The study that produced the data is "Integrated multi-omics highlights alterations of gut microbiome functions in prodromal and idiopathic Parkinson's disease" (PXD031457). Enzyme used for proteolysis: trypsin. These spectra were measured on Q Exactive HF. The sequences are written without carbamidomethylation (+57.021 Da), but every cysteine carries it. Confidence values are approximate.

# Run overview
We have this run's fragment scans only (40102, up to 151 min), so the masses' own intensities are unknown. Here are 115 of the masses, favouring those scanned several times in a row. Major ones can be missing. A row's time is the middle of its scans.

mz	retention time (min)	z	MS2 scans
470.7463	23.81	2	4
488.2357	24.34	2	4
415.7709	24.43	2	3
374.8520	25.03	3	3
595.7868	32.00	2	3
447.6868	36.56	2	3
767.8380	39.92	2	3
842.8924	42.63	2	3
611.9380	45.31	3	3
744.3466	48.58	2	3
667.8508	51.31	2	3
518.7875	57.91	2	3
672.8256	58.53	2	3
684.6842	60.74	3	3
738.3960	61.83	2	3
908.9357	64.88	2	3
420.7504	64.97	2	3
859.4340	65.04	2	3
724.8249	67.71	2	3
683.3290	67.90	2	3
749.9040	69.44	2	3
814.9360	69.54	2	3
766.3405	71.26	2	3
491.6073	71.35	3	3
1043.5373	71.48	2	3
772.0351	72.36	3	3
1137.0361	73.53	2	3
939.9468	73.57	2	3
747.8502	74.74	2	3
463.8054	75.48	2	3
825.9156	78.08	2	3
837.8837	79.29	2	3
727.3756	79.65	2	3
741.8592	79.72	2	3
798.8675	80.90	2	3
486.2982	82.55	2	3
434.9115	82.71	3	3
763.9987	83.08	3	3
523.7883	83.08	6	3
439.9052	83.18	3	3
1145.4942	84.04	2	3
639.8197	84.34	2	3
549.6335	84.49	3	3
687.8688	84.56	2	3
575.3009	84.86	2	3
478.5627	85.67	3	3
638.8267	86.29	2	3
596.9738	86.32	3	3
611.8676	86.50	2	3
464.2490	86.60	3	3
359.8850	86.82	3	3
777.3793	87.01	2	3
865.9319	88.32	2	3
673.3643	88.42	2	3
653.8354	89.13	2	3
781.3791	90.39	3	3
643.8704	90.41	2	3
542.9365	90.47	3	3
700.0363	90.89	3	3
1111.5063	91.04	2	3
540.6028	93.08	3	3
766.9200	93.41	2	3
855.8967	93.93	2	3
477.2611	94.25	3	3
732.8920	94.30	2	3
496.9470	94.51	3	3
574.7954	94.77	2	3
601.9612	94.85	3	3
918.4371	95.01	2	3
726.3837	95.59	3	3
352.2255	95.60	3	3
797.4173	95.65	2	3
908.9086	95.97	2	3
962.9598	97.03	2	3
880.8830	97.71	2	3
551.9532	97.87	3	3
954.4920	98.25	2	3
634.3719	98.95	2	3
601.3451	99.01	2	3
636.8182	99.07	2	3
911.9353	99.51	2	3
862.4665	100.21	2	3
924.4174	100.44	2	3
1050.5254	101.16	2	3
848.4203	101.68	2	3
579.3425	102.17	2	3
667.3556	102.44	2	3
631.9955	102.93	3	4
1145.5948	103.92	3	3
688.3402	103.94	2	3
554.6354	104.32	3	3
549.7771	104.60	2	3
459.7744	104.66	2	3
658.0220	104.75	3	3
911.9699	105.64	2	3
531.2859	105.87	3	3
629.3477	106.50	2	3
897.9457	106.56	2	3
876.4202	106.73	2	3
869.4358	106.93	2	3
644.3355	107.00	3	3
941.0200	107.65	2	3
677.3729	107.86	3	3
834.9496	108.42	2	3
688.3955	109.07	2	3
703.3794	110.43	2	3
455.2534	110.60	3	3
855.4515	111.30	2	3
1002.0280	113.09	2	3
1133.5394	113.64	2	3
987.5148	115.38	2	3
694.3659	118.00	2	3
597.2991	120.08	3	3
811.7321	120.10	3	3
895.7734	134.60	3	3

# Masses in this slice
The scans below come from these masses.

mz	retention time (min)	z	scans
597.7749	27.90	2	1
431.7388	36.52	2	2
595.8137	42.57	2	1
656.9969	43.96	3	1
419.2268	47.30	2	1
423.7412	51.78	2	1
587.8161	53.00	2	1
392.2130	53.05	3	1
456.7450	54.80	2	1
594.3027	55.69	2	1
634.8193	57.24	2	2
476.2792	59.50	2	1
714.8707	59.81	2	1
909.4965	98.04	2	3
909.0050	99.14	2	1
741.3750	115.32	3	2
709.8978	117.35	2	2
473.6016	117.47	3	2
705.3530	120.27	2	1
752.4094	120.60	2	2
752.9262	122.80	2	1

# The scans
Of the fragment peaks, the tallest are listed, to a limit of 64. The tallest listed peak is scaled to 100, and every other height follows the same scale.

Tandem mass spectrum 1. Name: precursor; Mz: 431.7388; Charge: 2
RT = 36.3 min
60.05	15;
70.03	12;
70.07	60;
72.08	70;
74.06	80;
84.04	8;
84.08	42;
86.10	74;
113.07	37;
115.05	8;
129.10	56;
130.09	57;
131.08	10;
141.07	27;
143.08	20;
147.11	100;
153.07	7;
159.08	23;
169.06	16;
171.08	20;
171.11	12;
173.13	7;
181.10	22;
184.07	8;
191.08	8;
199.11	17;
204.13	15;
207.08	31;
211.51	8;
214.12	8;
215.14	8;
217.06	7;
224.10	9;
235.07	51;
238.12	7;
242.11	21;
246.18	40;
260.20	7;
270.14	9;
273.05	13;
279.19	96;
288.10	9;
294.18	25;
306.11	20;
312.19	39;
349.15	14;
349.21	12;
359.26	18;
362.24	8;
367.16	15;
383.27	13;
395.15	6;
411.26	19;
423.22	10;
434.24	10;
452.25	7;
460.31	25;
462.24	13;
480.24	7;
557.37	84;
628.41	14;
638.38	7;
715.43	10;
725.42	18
Assignment: M(ox)SAPTLVK - 99%
Assignments: {"y1": 147.11, "y2": 246.18, "y3": 359.26, "y4": 460.31, "y5": 557.37, "y5^2+": 279.19, "y6": 628.41, "y7": 715.43, "b2": 235.07, "b3": 306.11, "y1-H2O": 129.10, "y1-NH3": 130.09, "y7-H2O^2+": 349.21, "b2-CH4SO": 171.08, "b2-H2O": 217.06, "b3-CH4SO": 242.11, "b3-H2O": 288.10, "a2": 207.08, "p-NH3^2+": 423.22, "SA-CO internal": 131.08, "SA-H2O internal": 141.07, "SA internal": 159.08, "PT-CO internal": 171.11, "PT-H2O internal": 181.10, "PT internal": 199.11, "TL internal": 215.14, "APT internal": 270.14, "PTL-H2O internal": 294.18, "PTL internal": 312.19, "PTLV internal": 411.26, "S immonium": 60.05, "P immonium": 70.07, "V immonium": 72.08, "T immonium": 74.06, "K-NH3 immonium": 84.08, "L/I immonium": 86.10}

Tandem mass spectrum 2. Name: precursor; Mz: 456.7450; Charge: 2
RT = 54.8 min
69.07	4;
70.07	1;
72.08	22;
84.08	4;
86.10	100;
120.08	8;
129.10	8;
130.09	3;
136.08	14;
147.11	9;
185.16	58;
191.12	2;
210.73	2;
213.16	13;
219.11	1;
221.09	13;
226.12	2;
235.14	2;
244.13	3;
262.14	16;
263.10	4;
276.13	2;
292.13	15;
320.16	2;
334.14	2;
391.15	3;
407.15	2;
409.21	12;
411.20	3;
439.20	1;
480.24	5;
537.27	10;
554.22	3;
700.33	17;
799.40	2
Assignment: IVYGAFN(deam)K - 99%
Assignments: {"y1": 147.11, "y2": 262.14, "y3": 409.21, "y4": 480.24, "y5": 537.27, "y6": 700.33, "y7": 799.40, "b2": 213.16, "y1-H2O": 129.10, "y1-NH3": 130.09, "y2-H2O": 244.13, "a2": 185.16, "AF-CO internal": 191.12, "AF internal": 219.11, "YG internal": 221.09, "FN(deam) internal": 263.10, "GAF internal": 276.13, "YGA internal": 292.13, "VYG internal": 320.16, "AFN(deam) internal": 334.14, "YGAF internal": 439.20, "V immonium": 72.08, "K-NH3 immonium": 84.08, "L/I immonium": 86.10, "F immonium": 120.08, "Y immonium": 136.08}

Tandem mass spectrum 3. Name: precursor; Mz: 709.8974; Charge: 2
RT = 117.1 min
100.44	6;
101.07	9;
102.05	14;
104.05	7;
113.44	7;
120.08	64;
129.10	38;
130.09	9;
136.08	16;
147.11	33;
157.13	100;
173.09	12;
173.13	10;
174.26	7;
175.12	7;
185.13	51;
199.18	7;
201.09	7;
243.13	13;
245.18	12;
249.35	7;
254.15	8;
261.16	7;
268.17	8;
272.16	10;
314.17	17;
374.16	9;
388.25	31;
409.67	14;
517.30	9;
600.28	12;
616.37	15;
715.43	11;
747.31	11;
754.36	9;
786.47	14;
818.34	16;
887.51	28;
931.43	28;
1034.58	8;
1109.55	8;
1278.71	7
Assignment: AIEAFTAVVEGALK - 99%
Assignments: {"y1": 147.11, "y4": 388.25, "y5": 517.30, "y6": 616.37, "y7": 715.43, "y8": 786.47, "y9": 887.51, "y10": 1034.58, "b2": 185.13, "b3": 314.17, "y1-H2O": 129.10, "y1-NH3": 130.09, "a2": 157.13, "TA internal": 173.09, "EA internal": 201.09, "IE internal": 243.13, "TAV-H2O internal": 254.15, "TAV internal": 272.16, "E immonium": 102.05, "F immonium": 120.08}

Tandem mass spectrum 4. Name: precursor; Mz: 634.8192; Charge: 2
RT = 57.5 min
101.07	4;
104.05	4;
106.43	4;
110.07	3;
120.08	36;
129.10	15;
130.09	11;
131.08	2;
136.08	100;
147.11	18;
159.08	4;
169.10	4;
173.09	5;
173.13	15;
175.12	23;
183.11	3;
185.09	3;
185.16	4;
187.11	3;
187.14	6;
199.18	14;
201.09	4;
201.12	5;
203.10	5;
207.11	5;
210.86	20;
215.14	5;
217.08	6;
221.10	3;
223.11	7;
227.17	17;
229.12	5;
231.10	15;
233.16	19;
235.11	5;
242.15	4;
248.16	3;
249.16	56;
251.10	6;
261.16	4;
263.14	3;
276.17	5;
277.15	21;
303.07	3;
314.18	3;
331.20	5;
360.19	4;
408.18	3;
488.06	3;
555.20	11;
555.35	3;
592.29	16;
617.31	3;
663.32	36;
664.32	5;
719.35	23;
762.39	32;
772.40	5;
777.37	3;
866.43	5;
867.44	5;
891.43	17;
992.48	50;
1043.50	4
Assignment: YLTEVACTGVR - 99%
Assignments: {"y1": 175.12, "y3": 331.20, "y5": 592.29, "y6": 663.32, "y7": 762.39, "y8": 891.43, "y9": 992.48, "b2": 277.15, "y3-NH3": 314.18, "b3-H2O": 360.19, "a2": 249.16, "TG-CO internal": 131.08, "TG internal": 159.08, "LT-CO internal": 187.14, "EV-CO internal": 201.12, "TE-CO internal": 203.10, "LT internal": 215.14, "EV internal": 229.12, "TE internal": 231.10, "Y immonium": 136.08}

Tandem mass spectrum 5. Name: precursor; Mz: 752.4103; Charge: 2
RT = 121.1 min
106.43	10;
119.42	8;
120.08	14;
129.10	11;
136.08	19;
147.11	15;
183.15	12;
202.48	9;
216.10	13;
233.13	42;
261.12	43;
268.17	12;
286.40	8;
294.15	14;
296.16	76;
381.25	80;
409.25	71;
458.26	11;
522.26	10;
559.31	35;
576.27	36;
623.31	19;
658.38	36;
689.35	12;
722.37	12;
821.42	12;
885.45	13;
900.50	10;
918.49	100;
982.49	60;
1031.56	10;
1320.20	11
Assignment: (pyro)-QIALLPYVTDLM(ox)K - 99%
Assignments: {"y1": 147.11, "y2": 294.15, "y4": 522.26, "y5": 623.31, "y6": 722.37, "y7": 885.45, "y8": 982.49, "b3": 296.16, "b4": 409.25, "y1-H2O": 129.10, "y4-CH4SO": 458.26, "y5-CH4SO": 559.31, "y6-CH4SO": 658.38, "y8-CH4SO": 918.49, "a3": 268.17, "PYVTD internal": 576.27, "PYVTDL internal": 689.35, "Y immonium": 136.08}

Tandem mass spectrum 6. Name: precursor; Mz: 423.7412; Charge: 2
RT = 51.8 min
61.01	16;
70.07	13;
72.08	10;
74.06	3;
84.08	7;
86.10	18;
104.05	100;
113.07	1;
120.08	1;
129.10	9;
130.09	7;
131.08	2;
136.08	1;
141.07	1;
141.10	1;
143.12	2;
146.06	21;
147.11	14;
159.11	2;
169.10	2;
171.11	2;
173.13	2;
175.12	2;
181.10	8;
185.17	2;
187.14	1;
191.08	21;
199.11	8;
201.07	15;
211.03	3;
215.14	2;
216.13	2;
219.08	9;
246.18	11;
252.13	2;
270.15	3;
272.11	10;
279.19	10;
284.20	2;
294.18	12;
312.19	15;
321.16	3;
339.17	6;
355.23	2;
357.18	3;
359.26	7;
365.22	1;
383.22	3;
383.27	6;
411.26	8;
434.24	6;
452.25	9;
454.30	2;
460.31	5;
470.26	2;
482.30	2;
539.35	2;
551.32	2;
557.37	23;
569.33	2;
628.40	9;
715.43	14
Compared with scan 1, this peptide measures about 16.00 Da lighter. The peaks in common include scan 1's y1, y2, y3, y4, y5, y5^2+, y6 and y7. Shifted by that mass: scan 1's b2 to 219.08.
Assignment: MSAPTLVK - 99%
Assignments: {"y1": 147.11, "y2": 246.18, "y3": 359.26, "y4": 460.31, "y5": 557.37, "y5^2+": 279.19, "y6": 628.40, "y7": 715.43, "b2": 219.08, "y1-H2O": 129.10, "y1-NH3": 130.09, "y5-H2O": 539.35, "b2-H2O": 201.07, "b3-H2O": 272.11, "a2": 191.08, "AP-CO internal": 141.10, "AP internal": 169.10, "PT-CO internal": 171.11, "PT-H2O internal": 181.10, "TL-CO internal": 187.14, "PT internal": 199.11, "TL internal": 215.14, "APT-H2O internal": 252.13, "APT internal": 270.15, "PTL-H2O internal": 294.18, "PTL internal": 312.19, "SAPT internal": 357.18, "PTLV internal": 411.26, "P immonium": 70.07, "V immonium": 72.08, "T immonium": 74.06, "K-NH3 immonium": 84.08, "L/I immonium": 86.10, "M immonium": 104.05}

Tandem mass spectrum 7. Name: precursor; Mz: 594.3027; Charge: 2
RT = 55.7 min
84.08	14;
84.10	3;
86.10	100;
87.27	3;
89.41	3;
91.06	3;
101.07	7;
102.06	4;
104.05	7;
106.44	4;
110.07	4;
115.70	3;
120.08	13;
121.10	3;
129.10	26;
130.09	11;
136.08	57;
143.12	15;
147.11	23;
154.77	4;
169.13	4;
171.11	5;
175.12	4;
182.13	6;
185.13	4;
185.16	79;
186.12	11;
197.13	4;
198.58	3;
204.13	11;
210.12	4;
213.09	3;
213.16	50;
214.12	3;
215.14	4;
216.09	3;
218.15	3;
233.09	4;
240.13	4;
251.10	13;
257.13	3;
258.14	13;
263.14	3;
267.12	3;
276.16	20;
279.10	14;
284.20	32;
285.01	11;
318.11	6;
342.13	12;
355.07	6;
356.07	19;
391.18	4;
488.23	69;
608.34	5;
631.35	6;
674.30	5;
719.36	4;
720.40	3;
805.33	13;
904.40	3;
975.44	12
Assignment: VIAVMADPDEK - 99%
Assignments: {"y1": 147.11, "y2": 276.16, "y3": 391.18, "y4": 488.23, "y6": 674.30, "y7": 805.33, "y8": 904.40, "y9": 975.44, "b2": 213.16, "b3": 284.20, "y1-H2O": 129.10, "y1-NH3": 130.09, "y2-H2O": 258.14, "a2": 185.16, "AV-CO internal": 143.12, "AV internal": 171.11, "IA internal": 185.13, "DP internal": 213.09, "MAD internal": 318.11, "PDE internal": 342.13, "K-NH3 immonium": 84.08, "L/I immonium": 86.10, "E immonium": 102.06, "M immonium": 104.05}

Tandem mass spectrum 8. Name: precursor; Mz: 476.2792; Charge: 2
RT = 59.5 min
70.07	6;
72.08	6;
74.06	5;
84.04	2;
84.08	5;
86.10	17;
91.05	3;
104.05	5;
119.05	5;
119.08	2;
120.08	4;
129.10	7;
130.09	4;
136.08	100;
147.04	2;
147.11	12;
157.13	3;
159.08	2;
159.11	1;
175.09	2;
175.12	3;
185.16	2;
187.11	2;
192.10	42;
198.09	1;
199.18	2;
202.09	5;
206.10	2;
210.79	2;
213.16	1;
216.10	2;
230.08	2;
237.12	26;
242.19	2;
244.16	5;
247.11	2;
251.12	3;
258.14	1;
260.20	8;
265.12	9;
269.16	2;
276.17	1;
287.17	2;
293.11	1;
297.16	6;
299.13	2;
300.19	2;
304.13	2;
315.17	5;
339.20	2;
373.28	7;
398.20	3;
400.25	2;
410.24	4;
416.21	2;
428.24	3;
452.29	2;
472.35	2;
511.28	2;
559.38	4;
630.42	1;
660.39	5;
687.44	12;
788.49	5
Assignment: YTGASVLLK - 99%
Assignments: {"y1": 147.11, "y2": 260.20, "y3": 373.28, "y4": 472.35, "y5": 559.38, "y6": 630.42, "y7": 687.44, "y8": 788.49, "b2": 265.12, "y1-H2O": 129.10, "y1-NH3": 130.09, "y2-H2O": 242.19, "b2-H2O": 247.11, "b3-H2O": 304.13, "a2": 237.12, "TG internal": 159.08, "SV-CO internal": 159.11, "VL-CO internal": 185.16, "SV internal": 187.11, "GAS-H2O internal": 198.09, "VL internal": 213.16, "GAS internal": 216.10, "ASV internal": 258.14, "SVL internal": 300.19, "GASV internal": 315.17, "V immonium": 72.08, "T immonium": 74.06, "K-NH3 immonium": 84.08, "L/I immonium": 86.10, "Y immonium": 136.08}

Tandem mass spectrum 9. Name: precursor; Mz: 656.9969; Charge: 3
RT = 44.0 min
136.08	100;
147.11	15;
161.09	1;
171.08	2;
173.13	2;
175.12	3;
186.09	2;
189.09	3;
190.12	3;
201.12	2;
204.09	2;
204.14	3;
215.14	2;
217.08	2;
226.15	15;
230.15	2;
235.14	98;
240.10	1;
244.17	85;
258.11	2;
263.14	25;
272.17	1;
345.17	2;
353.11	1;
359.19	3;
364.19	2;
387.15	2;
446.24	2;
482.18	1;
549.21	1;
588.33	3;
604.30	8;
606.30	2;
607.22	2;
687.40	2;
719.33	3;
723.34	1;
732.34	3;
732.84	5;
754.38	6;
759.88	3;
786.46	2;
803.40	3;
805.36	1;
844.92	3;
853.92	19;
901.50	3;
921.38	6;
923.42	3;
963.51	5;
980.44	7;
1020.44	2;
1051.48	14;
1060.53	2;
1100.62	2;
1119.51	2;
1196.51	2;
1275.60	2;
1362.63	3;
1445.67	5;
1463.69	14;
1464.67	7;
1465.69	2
Assignment: YVTSSESDAKDVVTKDPK - 99%
Assignments: {"y1": 147.11, "y2": 244.17, "y3": 359.19, "y5": 588.33, "y6": 687.40, "y7": 786.46, "y8": 901.50, "y10": 1100.62, "y14^2+": 759.88, "y15^2+": 803.40, "y16^2+": 853.92, "b2": 263.14, "b3": 364.19, "y2-H2O": 226.15, "y16-H2O^2+": 844.92, "b14-H2O": 1464.67, "b14-H2O^2+": 732.84, "a2": 235.14, "TS-CO internal": 161.09, "TS-H2O internal": 171.08, "VT-CO internal": 173.13, "TS internal": 189.09, "VT internal": 201.12, "SE internal": 217.08, "TK internal": 230.15, "TKD internal": 345.17, "Y immonium": 136.08}

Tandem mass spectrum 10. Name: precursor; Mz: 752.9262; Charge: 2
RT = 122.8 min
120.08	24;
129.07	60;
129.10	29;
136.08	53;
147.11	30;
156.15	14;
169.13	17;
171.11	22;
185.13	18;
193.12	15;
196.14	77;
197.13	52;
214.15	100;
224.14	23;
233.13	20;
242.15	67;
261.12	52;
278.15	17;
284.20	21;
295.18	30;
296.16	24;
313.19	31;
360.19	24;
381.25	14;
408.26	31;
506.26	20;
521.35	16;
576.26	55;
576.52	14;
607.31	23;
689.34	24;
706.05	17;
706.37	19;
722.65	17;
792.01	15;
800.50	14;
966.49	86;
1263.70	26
Assignment: QIALLPYVTDLMK - 99%
Assignments: {"y1": 147.11, "y2": 278.15, "y4": 506.26, "y5": 607.31, "y6": 706.37, "y8": 966.49, "y11": 1263.70, "b2": 242.15, "b3": 313.19, "y1-H2O": 129.10, "y2-NH3": 261.12, "y6-NH3": 689.34, "b2-H2O": 224.14, "b3-H2O": 295.18, "b3-NH3": 296.16, "b4-H2O": 408.26, "b5-H2O": 521.35, "a2": 214.15, "IA internal": 185.13, "PYV internal": 360.19, "PYVTD internal": 576.26, "Y immonium": 136.08}

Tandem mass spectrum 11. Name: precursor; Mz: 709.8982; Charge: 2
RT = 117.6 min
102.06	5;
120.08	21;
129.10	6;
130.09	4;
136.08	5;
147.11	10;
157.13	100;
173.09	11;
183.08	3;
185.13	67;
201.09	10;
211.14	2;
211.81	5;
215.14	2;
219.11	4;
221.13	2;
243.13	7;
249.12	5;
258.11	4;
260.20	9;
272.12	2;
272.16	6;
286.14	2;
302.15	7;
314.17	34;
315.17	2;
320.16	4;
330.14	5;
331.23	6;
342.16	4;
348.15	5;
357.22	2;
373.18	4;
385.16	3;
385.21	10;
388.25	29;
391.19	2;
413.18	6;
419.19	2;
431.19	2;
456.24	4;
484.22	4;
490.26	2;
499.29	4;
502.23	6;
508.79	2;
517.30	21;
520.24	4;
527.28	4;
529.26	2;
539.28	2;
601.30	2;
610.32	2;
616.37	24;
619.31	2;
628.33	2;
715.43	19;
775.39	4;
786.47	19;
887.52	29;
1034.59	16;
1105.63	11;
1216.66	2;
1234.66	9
Same precursor as scan 3. Recurring here: scan 3's y1, y4, y5, y6, y7, y8, y9 and y10.
Assignment: AIEAFTAVVEGALK - 99%
Assignments: {"y1": 147.11, "y2": 260.20, "y3": 331.23, "y4": 388.25, "y5": 517.30, "y6": 616.37, "y7": 715.43, "y8": 786.47, "y9": 887.52, "y10": 1034.59, "y11": 1105.63, "y12": 1234.66, "b2": 185.13, "b3": 314.17, "b4": 385.21, "y1-H2O": 129.10, "y1-NH3": 130.09, "y5-H2O": 499.29, "y10-H2O^2+": 508.79, "y12-H2O": 1216.66, "a2": 157.13, "a4": 357.22, "TA internal": 173.09, "EA-H2O internal": 183.08, "EA internal": 201.09, "IE-CO internal": 215.14, "AF internal": 219.11, "FT-CO internal": 221.13, "IE internal": 243.13, "FT internal": 249.12, "EGA internal": 258.11, "TAV internal": 272.16, "VEG internal": 286.14, "AFT-H2O internal": 302.15, "AFT internal": 320.16, "EAF-H2O internal": 330.14, "EAF internal": 348.15, "AFTA internal": 391.19, "E immonium": 102.06, "F immonium": 120.08}

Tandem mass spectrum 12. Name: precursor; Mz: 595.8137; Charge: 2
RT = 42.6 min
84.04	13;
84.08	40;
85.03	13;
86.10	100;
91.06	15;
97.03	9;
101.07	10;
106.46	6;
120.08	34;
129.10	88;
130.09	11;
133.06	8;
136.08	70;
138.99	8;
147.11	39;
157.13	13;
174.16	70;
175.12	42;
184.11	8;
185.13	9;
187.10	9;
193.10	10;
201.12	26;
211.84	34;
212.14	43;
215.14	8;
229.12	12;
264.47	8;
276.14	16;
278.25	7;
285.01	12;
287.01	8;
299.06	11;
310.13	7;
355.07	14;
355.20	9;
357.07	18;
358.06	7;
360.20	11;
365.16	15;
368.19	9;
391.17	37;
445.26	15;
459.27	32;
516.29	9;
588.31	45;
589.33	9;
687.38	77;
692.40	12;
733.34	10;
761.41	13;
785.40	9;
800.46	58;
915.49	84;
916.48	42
Assignment: M(ox)KDIVEVAGGR - 99%
Assignments: {"y1": 175.12, "y4": 360.20, "y5": 459.27, "y6": 588.31, "y7": 687.38, "y8": 800.46, "y9": 915.49, "b2": 276.14, "b3": 391.17, "b2-CH4SO": 212.14, "E-H2O immonium": 84.04, "K-NH3 immonium": 84.08, "L/I immonium": 86.10}

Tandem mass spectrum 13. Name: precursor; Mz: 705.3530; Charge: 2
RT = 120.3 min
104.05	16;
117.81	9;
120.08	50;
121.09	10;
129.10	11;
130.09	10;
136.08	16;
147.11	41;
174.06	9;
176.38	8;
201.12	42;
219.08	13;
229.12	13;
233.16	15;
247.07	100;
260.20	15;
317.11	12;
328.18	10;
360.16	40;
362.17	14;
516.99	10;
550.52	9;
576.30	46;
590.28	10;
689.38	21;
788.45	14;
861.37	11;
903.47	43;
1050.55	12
Assignment: MDLFDVISNDIK - 99%
Assignments: {"y1": 147.11, "y2": 260.20, "y5": 576.30, "y6": 689.38, "y7": 788.45, "y8": 903.47, "y9": 1050.55, "b2": 247.07, "b3": 360.16, "y1-H2O": 129.10, "y1-NH3": 130.09, "a2": 219.08, "IS internal": 201.12, "DL internal": 229.12, "SND internal": 317.11, "FDV internal": 362.17, "M immonium": 104.05, "F immonium": 120.08}

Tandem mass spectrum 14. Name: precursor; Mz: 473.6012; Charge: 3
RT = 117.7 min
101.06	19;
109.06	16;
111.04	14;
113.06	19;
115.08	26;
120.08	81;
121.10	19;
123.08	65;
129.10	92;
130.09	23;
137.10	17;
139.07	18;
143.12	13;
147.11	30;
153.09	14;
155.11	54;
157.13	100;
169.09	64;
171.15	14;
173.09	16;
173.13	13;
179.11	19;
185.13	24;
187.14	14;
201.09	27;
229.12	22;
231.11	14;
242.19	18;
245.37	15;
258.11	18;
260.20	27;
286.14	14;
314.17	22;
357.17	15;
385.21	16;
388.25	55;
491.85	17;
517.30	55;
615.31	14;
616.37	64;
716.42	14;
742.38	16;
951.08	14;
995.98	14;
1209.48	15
The same neutral mass as scan 11, in a different charge state and at about the same time. Recurring here: that scan's b2, b3, b4, y1, y2, y4, y5 and y6.
Assignment: AIEAFTAVVEGALK - 99%
Assignments: {"y1": 147.11, "y2": 260.20, "y4": 388.25, "y5": 517.30, "y6": 616.37, "b2": 185.13, "b3": 314.17, "b4": 385.21, "y1-H2O": 129.10, "y1-NH3": 130.09, "b6-H2O": 615.31, "a2": 157.13, "EA internal": 201.09, "VE internal": 229.12, "EGA internal": 258.11, "VEG internal": 286.14, "VEGA internal": 357.17, "F immonium": 120.08}

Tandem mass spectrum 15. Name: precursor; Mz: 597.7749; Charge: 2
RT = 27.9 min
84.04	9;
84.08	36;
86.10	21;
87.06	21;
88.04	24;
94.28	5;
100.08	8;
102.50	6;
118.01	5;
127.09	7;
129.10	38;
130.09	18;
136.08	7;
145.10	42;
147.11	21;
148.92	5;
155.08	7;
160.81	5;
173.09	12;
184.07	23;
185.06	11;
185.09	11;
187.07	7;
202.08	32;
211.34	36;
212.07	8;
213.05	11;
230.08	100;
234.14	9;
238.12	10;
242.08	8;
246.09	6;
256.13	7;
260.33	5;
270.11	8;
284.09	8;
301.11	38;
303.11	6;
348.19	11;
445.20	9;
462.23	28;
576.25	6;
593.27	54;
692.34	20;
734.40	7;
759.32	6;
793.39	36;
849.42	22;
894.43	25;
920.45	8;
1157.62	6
Assignment: NDATTVMNNSK - 99%
Assignments: {"y1": 147.11, "y2": 234.14, "y3": 348.19, "y4": 462.23, "y5": 593.27, "y6": 692.34, "y7": 793.39, "y8": 894.43, "b2": 230.08, "b3": 301.11, "y1-H2O": 129.10, "y1-NH3": 130.09, "y4-NH3": 445.20, "y5-NH3": 576.25, "b2-H2O": 212.07, "b2-NH3": 213.05, "b3-NH3": 284.09, "a1": 87.06, "a2": 202.08, "AT-CO internal": 145.10, "AT-H2O internal": 155.08, "AT internal": 173.09, "DA internal": 187.07, "MN internal": 246.09, "K-NH3 immonium": 84.08, "D immonium": 88.04}

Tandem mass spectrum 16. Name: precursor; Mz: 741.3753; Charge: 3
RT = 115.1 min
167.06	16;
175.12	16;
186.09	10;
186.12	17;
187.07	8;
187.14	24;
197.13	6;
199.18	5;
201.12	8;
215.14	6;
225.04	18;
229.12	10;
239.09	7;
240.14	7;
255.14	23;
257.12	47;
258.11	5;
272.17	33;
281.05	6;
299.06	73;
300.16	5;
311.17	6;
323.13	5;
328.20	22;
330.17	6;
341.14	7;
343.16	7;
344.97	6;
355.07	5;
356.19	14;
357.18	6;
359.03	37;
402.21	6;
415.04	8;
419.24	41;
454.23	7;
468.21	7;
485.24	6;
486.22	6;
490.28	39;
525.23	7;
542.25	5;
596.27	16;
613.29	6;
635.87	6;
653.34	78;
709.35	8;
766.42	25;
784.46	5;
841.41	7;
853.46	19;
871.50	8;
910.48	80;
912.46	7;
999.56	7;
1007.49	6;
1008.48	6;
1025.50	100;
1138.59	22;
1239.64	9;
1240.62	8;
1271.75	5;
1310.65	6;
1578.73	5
Assignment: AANVEGAIDAATIDGSLYAFPR - 99%
Assignments: {"y1": 175.12, "y2": 272.17, "y3": 419.24, "y4": 490.28, "y5": 653.34, "y6": 766.42, "y7": 853.46, "y8": 910.48, "y9": 1025.50, "y10": 1138.59, "y11": 1239.64, "y12": 1310.65, "b3": 257.12, "b4": 356.19, "b5": 485.24, "b6": 542.25, "b7": 613.29, "b9": 841.41, "y2-NH3": 255.14, "y3-NH3": 402.21, "y9-H2O": 1007.49, "y9-NH3": 1008.48, "b5-NH3": 468.21, "b6-NH3": 525.23, "b7-NH3": 596.27, "b8-NH3": 709.35, "a4": 328.20, "AN internal": 186.09, "EG internal": 187.07, "TI-CO internal": 187.14, "TI-H2O internal": 197.13, "SL internal": 201.12, "TI internal": 215.14, "VE internal": 229.12, "EGA internal": 258.11, "AID internal": 300.16, "NVE internal": 343.16, "VEGA internal": 357.18}

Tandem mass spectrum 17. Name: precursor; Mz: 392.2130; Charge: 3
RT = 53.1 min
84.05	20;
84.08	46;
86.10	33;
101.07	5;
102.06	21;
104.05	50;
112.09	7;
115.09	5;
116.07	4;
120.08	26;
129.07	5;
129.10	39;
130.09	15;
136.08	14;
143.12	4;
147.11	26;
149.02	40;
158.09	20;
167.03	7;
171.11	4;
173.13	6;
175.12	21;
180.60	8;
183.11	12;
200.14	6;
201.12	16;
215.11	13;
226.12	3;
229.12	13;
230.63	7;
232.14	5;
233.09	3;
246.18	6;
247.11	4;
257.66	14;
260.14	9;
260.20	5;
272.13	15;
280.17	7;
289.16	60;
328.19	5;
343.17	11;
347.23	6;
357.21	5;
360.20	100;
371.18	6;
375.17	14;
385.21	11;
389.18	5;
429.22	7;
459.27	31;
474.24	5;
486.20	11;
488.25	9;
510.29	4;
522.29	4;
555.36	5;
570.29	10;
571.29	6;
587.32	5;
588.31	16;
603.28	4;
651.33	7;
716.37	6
Against scan 12, this peptide measures about 16.00 Da lighter. Shared peaks include scan 12's y1, y4, y5 and y6. Shifted by that mass: scan 12's b2 to 260.14, b3 to 375.17.
Assignment: MKDIVEVAGGR - 98%
Assignments: {"y1": 175.12, "y2": 232.14, "y3": 289.16, "y4": 360.20, "y4^2+": 180.60, "y5": 459.27, "y6": 588.31, "b2": 260.14, "b3": 375.17, "b4": 488.25, "b5": 587.32, "b6": 716.37, "y1-NH3": 158.09, "y2-NH3": 215.11, "y3-NH3": 272.13, "y4-NH3": 343.17, "y6-NH3": 571.29, "b5-NH3": 570.29, "AG-CO internal": 101.07, "AG internal": 129.07, "VA-CO internal": 143.12, "VA internal": 171.11, "DI-CO internal": 201.12, "DI internal": 229.12, "DIV internal": 328.19, "KDI internal": 357.21, "E-H2O immonium": 84.05, "K-NH3 immonium": 84.08, "L/I immonium": 86.10, "E immonium": 102.06, "M immonium": 104.05, "R-NH3 immonium": 112.09}

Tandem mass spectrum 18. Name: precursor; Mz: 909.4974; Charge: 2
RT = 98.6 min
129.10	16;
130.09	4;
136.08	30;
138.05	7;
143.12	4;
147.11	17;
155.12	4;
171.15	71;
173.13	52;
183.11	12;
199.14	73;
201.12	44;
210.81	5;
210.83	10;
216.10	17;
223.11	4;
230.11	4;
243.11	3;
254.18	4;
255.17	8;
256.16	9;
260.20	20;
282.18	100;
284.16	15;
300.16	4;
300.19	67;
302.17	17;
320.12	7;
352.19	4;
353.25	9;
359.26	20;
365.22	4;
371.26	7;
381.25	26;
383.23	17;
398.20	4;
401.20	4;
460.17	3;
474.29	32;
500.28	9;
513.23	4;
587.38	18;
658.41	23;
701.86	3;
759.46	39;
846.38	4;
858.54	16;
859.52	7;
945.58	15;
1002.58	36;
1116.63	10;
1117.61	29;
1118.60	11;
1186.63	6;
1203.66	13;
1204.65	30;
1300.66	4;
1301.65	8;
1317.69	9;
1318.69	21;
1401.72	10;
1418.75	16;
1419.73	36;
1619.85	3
Assignment: VVTVTNSN(deam)GSVTALDVLK - 85%; or VVTVTN(deam)SNGSVTALDVLK - 10%
Localization is not certain.
Assignments, taking the likeliest candidate: {"y1": 147.11, "y2": 260.20, "y3": 359.26, "y4": 474.29, "y5": 587.38, "y6": 658.41, "y7": 759.46, "y8": 858.54, "y9": 945.58, "y10": 1002.58, "y11": 1117.61, "y12": 1204.65, "y13": 1318.69, "y14": 1419.73, "y16": 1619.85, "b2": 199.14, "b3": 300.19, "y1-H2O": 129.10, "y1-NH3": 130.09, "y12-H2O": 1186.63, "y13-H2O": 1300.66, "y13-NH3": 1301.65, "y14-H2O": 1401.72, "y14-NH3^2+": 701.86, "b3-H2O": 282.18, "b4-H2O": 381.25, "a2": 171.15, "VT-CO internal": 173.13, "VT-H2O internal": 183.11, "VT internal": 201.12, "TN internal": 216.10, "TVT-H2O internal": 284.16, "ALD internal": 300.16, "TVT internal": 302.17}

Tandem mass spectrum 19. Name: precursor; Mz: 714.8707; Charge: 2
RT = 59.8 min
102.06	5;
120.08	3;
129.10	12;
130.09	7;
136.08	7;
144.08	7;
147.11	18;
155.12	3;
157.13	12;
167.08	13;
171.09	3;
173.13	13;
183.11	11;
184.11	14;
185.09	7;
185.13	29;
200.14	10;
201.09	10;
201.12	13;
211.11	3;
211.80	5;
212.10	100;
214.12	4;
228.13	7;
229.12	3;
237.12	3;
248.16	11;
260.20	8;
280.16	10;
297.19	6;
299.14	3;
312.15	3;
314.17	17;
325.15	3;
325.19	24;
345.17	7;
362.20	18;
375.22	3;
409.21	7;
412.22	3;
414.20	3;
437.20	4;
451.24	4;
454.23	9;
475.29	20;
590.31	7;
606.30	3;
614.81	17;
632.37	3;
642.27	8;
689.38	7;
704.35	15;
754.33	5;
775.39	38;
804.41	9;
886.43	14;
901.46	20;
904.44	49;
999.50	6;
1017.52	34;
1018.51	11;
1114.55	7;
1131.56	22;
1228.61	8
Assignment: LSPNIEANDLNTK - 99%
Assignments: {"y1": 147.11, "y2": 248.16, "y3": 362.20, "y4": 475.29, "y5": 590.31, "y6": 704.35, "y7": 775.39, "y8": 904.44, "y9": 1017.52, "y10": 1131.56, "y11": 1228.61, "y11^2+": 614.81, "b2": 201.12, "b4": 412.22, "y1-H2O": 129.10, "y1-NH3": 130.09, "y3-NH3": 345.17, "y8-H2O": 886.43, "y9-H2O": 999.50, "y11-NH3^2+": 606.30, "b2-H2O": 183.11, "b3-H2O": 280.16, "a2": 173.13, "SP-H2O internal": 167.08, "PN-CO internal": 184.11, "SP internal": 185.09, "NI-CO internal": 200.14, "EA internal": 201.09, "PN internal": 212.10, "NI internal": 228.13, "DL internal": 229.12, "SPN internal": 299.14, "IEA internal": 314.17, "PNI internal": 325.19, "ANDL internal": 414.20, "PNIE internal": 454.23, "E immonium": 102.06}

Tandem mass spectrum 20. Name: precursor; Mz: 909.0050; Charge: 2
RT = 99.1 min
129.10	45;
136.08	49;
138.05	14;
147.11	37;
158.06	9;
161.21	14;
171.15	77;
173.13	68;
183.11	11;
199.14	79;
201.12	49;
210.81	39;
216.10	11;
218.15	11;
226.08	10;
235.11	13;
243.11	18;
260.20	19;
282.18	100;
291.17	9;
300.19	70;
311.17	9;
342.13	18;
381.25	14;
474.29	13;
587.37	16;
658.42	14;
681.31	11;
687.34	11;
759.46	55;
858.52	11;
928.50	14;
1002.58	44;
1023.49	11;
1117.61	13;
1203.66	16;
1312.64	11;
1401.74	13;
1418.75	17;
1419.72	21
Relative to scan 18, this peptide measures about 0.98 Da lighter. The peaks in common include that scan's y1, y2, y4, y5, y6, y7, y8 and y10. Moved by the same mass: that scan's y12 to 1203.66, y14 to 1418.75.
Assignment: VVTVTNSNGSVTALDVLK - 99%
Assignments: {"y1": 147.11, "y2": 260.20, "y4": 474.29, "y5": 587.37, "y6": 658.42, "y7": 759.46, "y8": 858.52, "y10": 1002.58, "y12": 1203.66, "y14": 1418.75, "b2": 199.14, "b3": 300.19, "y1-H2O": 129.10, "b3-H2O": 282.18, "b4-H2O": 381.25, "a2": 171.15, "VT-CO internal": 173.13, "VT-H2O internal": 183.11, "VT internal": 201.12, "TN internal": 216.10}

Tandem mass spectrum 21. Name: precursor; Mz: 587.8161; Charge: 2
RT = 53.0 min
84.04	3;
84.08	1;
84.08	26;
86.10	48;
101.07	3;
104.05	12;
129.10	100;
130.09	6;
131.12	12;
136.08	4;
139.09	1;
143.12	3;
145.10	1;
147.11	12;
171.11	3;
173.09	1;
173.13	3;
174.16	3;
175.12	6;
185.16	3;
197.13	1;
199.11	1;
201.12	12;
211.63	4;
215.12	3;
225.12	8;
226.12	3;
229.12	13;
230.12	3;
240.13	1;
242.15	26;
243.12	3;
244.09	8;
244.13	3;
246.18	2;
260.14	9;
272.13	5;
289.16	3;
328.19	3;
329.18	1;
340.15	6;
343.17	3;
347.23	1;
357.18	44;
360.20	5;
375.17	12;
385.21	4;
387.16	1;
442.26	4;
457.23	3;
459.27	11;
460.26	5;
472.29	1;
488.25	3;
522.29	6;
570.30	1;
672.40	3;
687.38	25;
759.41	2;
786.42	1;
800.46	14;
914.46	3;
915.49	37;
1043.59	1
The same neutral mass as scan 17, at another charge and at about the same time. Shared peaks include that scan's b2, b3, b4, y1, y3, y4 and y5.
Assignment: MKDIVEVAGGR - 99%
Assignments: {"y1": 175.12, "y3": 289.16, "y4": 360.20, "y5": 459.27, "y7": 687.38, "y8": 800.46, "y9": 915.49, "y10": 1043.59, "y10^2+": 522.29, "b2": 260.14, "b3": 375.17, "b4": 488.25, "y4-NH3": 343.17, "b2-NH3": 243.12, "b5-NH3": 570.30, "a4": 460.26, "DIV internal": 328.19, "EVAG internal": 357.18, "DIVE internal": 457.23, "E-H2O immonium": 84.04, "K-NH3 immonium": 84.08, "L/I immonium": 86.10, "M immonium": 104.05}

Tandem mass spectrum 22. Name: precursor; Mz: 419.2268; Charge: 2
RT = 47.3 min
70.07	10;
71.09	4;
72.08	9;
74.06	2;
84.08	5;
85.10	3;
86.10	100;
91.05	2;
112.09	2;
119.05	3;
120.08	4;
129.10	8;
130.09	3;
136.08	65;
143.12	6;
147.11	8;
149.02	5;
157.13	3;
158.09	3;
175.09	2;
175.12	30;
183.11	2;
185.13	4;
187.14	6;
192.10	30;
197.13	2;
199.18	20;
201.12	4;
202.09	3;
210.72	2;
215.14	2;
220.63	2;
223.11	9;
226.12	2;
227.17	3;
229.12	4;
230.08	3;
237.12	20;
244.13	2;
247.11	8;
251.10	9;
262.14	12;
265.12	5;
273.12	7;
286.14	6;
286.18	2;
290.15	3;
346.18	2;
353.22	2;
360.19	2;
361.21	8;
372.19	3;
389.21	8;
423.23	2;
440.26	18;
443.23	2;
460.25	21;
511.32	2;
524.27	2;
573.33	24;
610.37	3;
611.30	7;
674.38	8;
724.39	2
Assignment: YTLAVDR - 99%
Assignments: {"y1": 175.12, "y2": 290.15, "y3": 389.21, "y4": 460.25, "y5": 573.33, "y6": 674.38, "b2": 265.12, "y1-NH3": 158.09, "y2-NH3": 273.12, "y3-NH3": 372.19, "y4-NH3": 443.23, "b2-H2O": 247.11, "b3-H2O": 360.19, "a2": 237.12, "LA-CO internal": 157.13, "LA internal": 185.13, "TL-CO internal": 187.14, "TL-H2O internal": 197.13, "TL internal": 215.14, "AVD internal": 286.14, "TLA internal": 286.18, "V immonium": 72.08, "T immonium": 74.06, "L/I immonium": 86.10, "R-NH3 immonium": 112.09, "Y immonium": 136.08}

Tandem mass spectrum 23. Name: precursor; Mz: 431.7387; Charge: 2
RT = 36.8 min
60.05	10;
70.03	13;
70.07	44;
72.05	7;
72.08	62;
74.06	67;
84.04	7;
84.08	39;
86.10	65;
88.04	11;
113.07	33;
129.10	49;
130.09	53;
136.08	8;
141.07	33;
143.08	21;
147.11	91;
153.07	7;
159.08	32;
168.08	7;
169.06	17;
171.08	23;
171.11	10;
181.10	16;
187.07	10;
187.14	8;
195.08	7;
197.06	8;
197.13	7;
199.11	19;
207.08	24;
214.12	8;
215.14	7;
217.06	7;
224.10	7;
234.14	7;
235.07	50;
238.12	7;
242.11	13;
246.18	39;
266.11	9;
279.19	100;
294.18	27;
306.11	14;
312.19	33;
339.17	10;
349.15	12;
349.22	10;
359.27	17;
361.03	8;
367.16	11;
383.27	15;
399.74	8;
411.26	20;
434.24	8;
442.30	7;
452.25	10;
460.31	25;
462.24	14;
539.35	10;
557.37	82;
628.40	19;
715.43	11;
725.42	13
Same precursor as scan 1. Shared peaks include that scan's y1, y2, y3, y4, y5, y5^2+, y6 and y7.
Assignment: M(ox)SAPTLVK - 99%
Assignments: {"y1": 147.11, "y2": 246.18, "y3": 359.27, "y4": 460.31, "y5": 557.37, "y5^2+": 279.19, "y6": 628.40, "y7": 715.43, "b2": 235.07, "b3": 306.11, "y1-H2O": 129.10, "y1-NH3": 130.09, "y4-H2O": 442.30, "y5-H2O": 539.35, "y7-H2O^2+": 349.22, "b2-CH4SO": 171.08, "b2-H2O": 217.06, "b3-CH4SO": 242.11, "b4-CH4SO": 339.17, "a2": 207.08, "p-CH4SO^2+": 399.74, "SA-H2O internal": 141.07, "SA internal": 159.08, "PT-CO internal": 171.11, "PT-H2O internal": 181.10, "TL-CO internal": 187.14, "TL-H2O internal": 197.13, "PT internal": 199.11, "TL internal": 215.14, "PTL-H2O internal": 294.18, "PTL internal": 312.19, "PTLV internal": 411.26, "S immonium": 60.05, "P immonium": 70.07, "V immonium": 72.08, "T immonium": 74.06, "K-NH3 immonium": 84.08, "L/I immonium": 86.10}

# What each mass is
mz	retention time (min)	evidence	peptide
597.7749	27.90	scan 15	NDATTVMNNSK
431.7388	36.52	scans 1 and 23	M(ox)SAPTLVK
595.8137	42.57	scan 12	M(ox)KDIVEVAGGR
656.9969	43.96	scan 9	YVTSSESDAKDVVTKDPK
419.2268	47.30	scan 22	YTLAVDR
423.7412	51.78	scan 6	MSAPTLVK
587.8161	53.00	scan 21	MKDIVEVAGGR
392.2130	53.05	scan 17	MKDIVEVAGGR
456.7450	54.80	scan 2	IVYGAFN(deam)K
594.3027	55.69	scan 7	VIAVMADPDEK
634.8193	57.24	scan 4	YLTEVACTGVR
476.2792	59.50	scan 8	YTGASVLLK
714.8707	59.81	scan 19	LSPNIEANDLNTK
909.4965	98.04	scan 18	VVTVTNSN(deam)GSVTALDVLK (site uncertain)
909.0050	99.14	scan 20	VVTVTNSNGSVTALDVLK
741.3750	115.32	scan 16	AANVEGAIDAATIDGSLYAFPR
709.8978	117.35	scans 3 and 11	AIEAFTAVVEGALK
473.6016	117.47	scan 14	AIEAFTAVVEGALK
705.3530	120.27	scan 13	MDLFDVISNDIK
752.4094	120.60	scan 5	(pyro)-QIALLPYVTDLM(ox)K
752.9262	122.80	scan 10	QIALLPYVTDLMK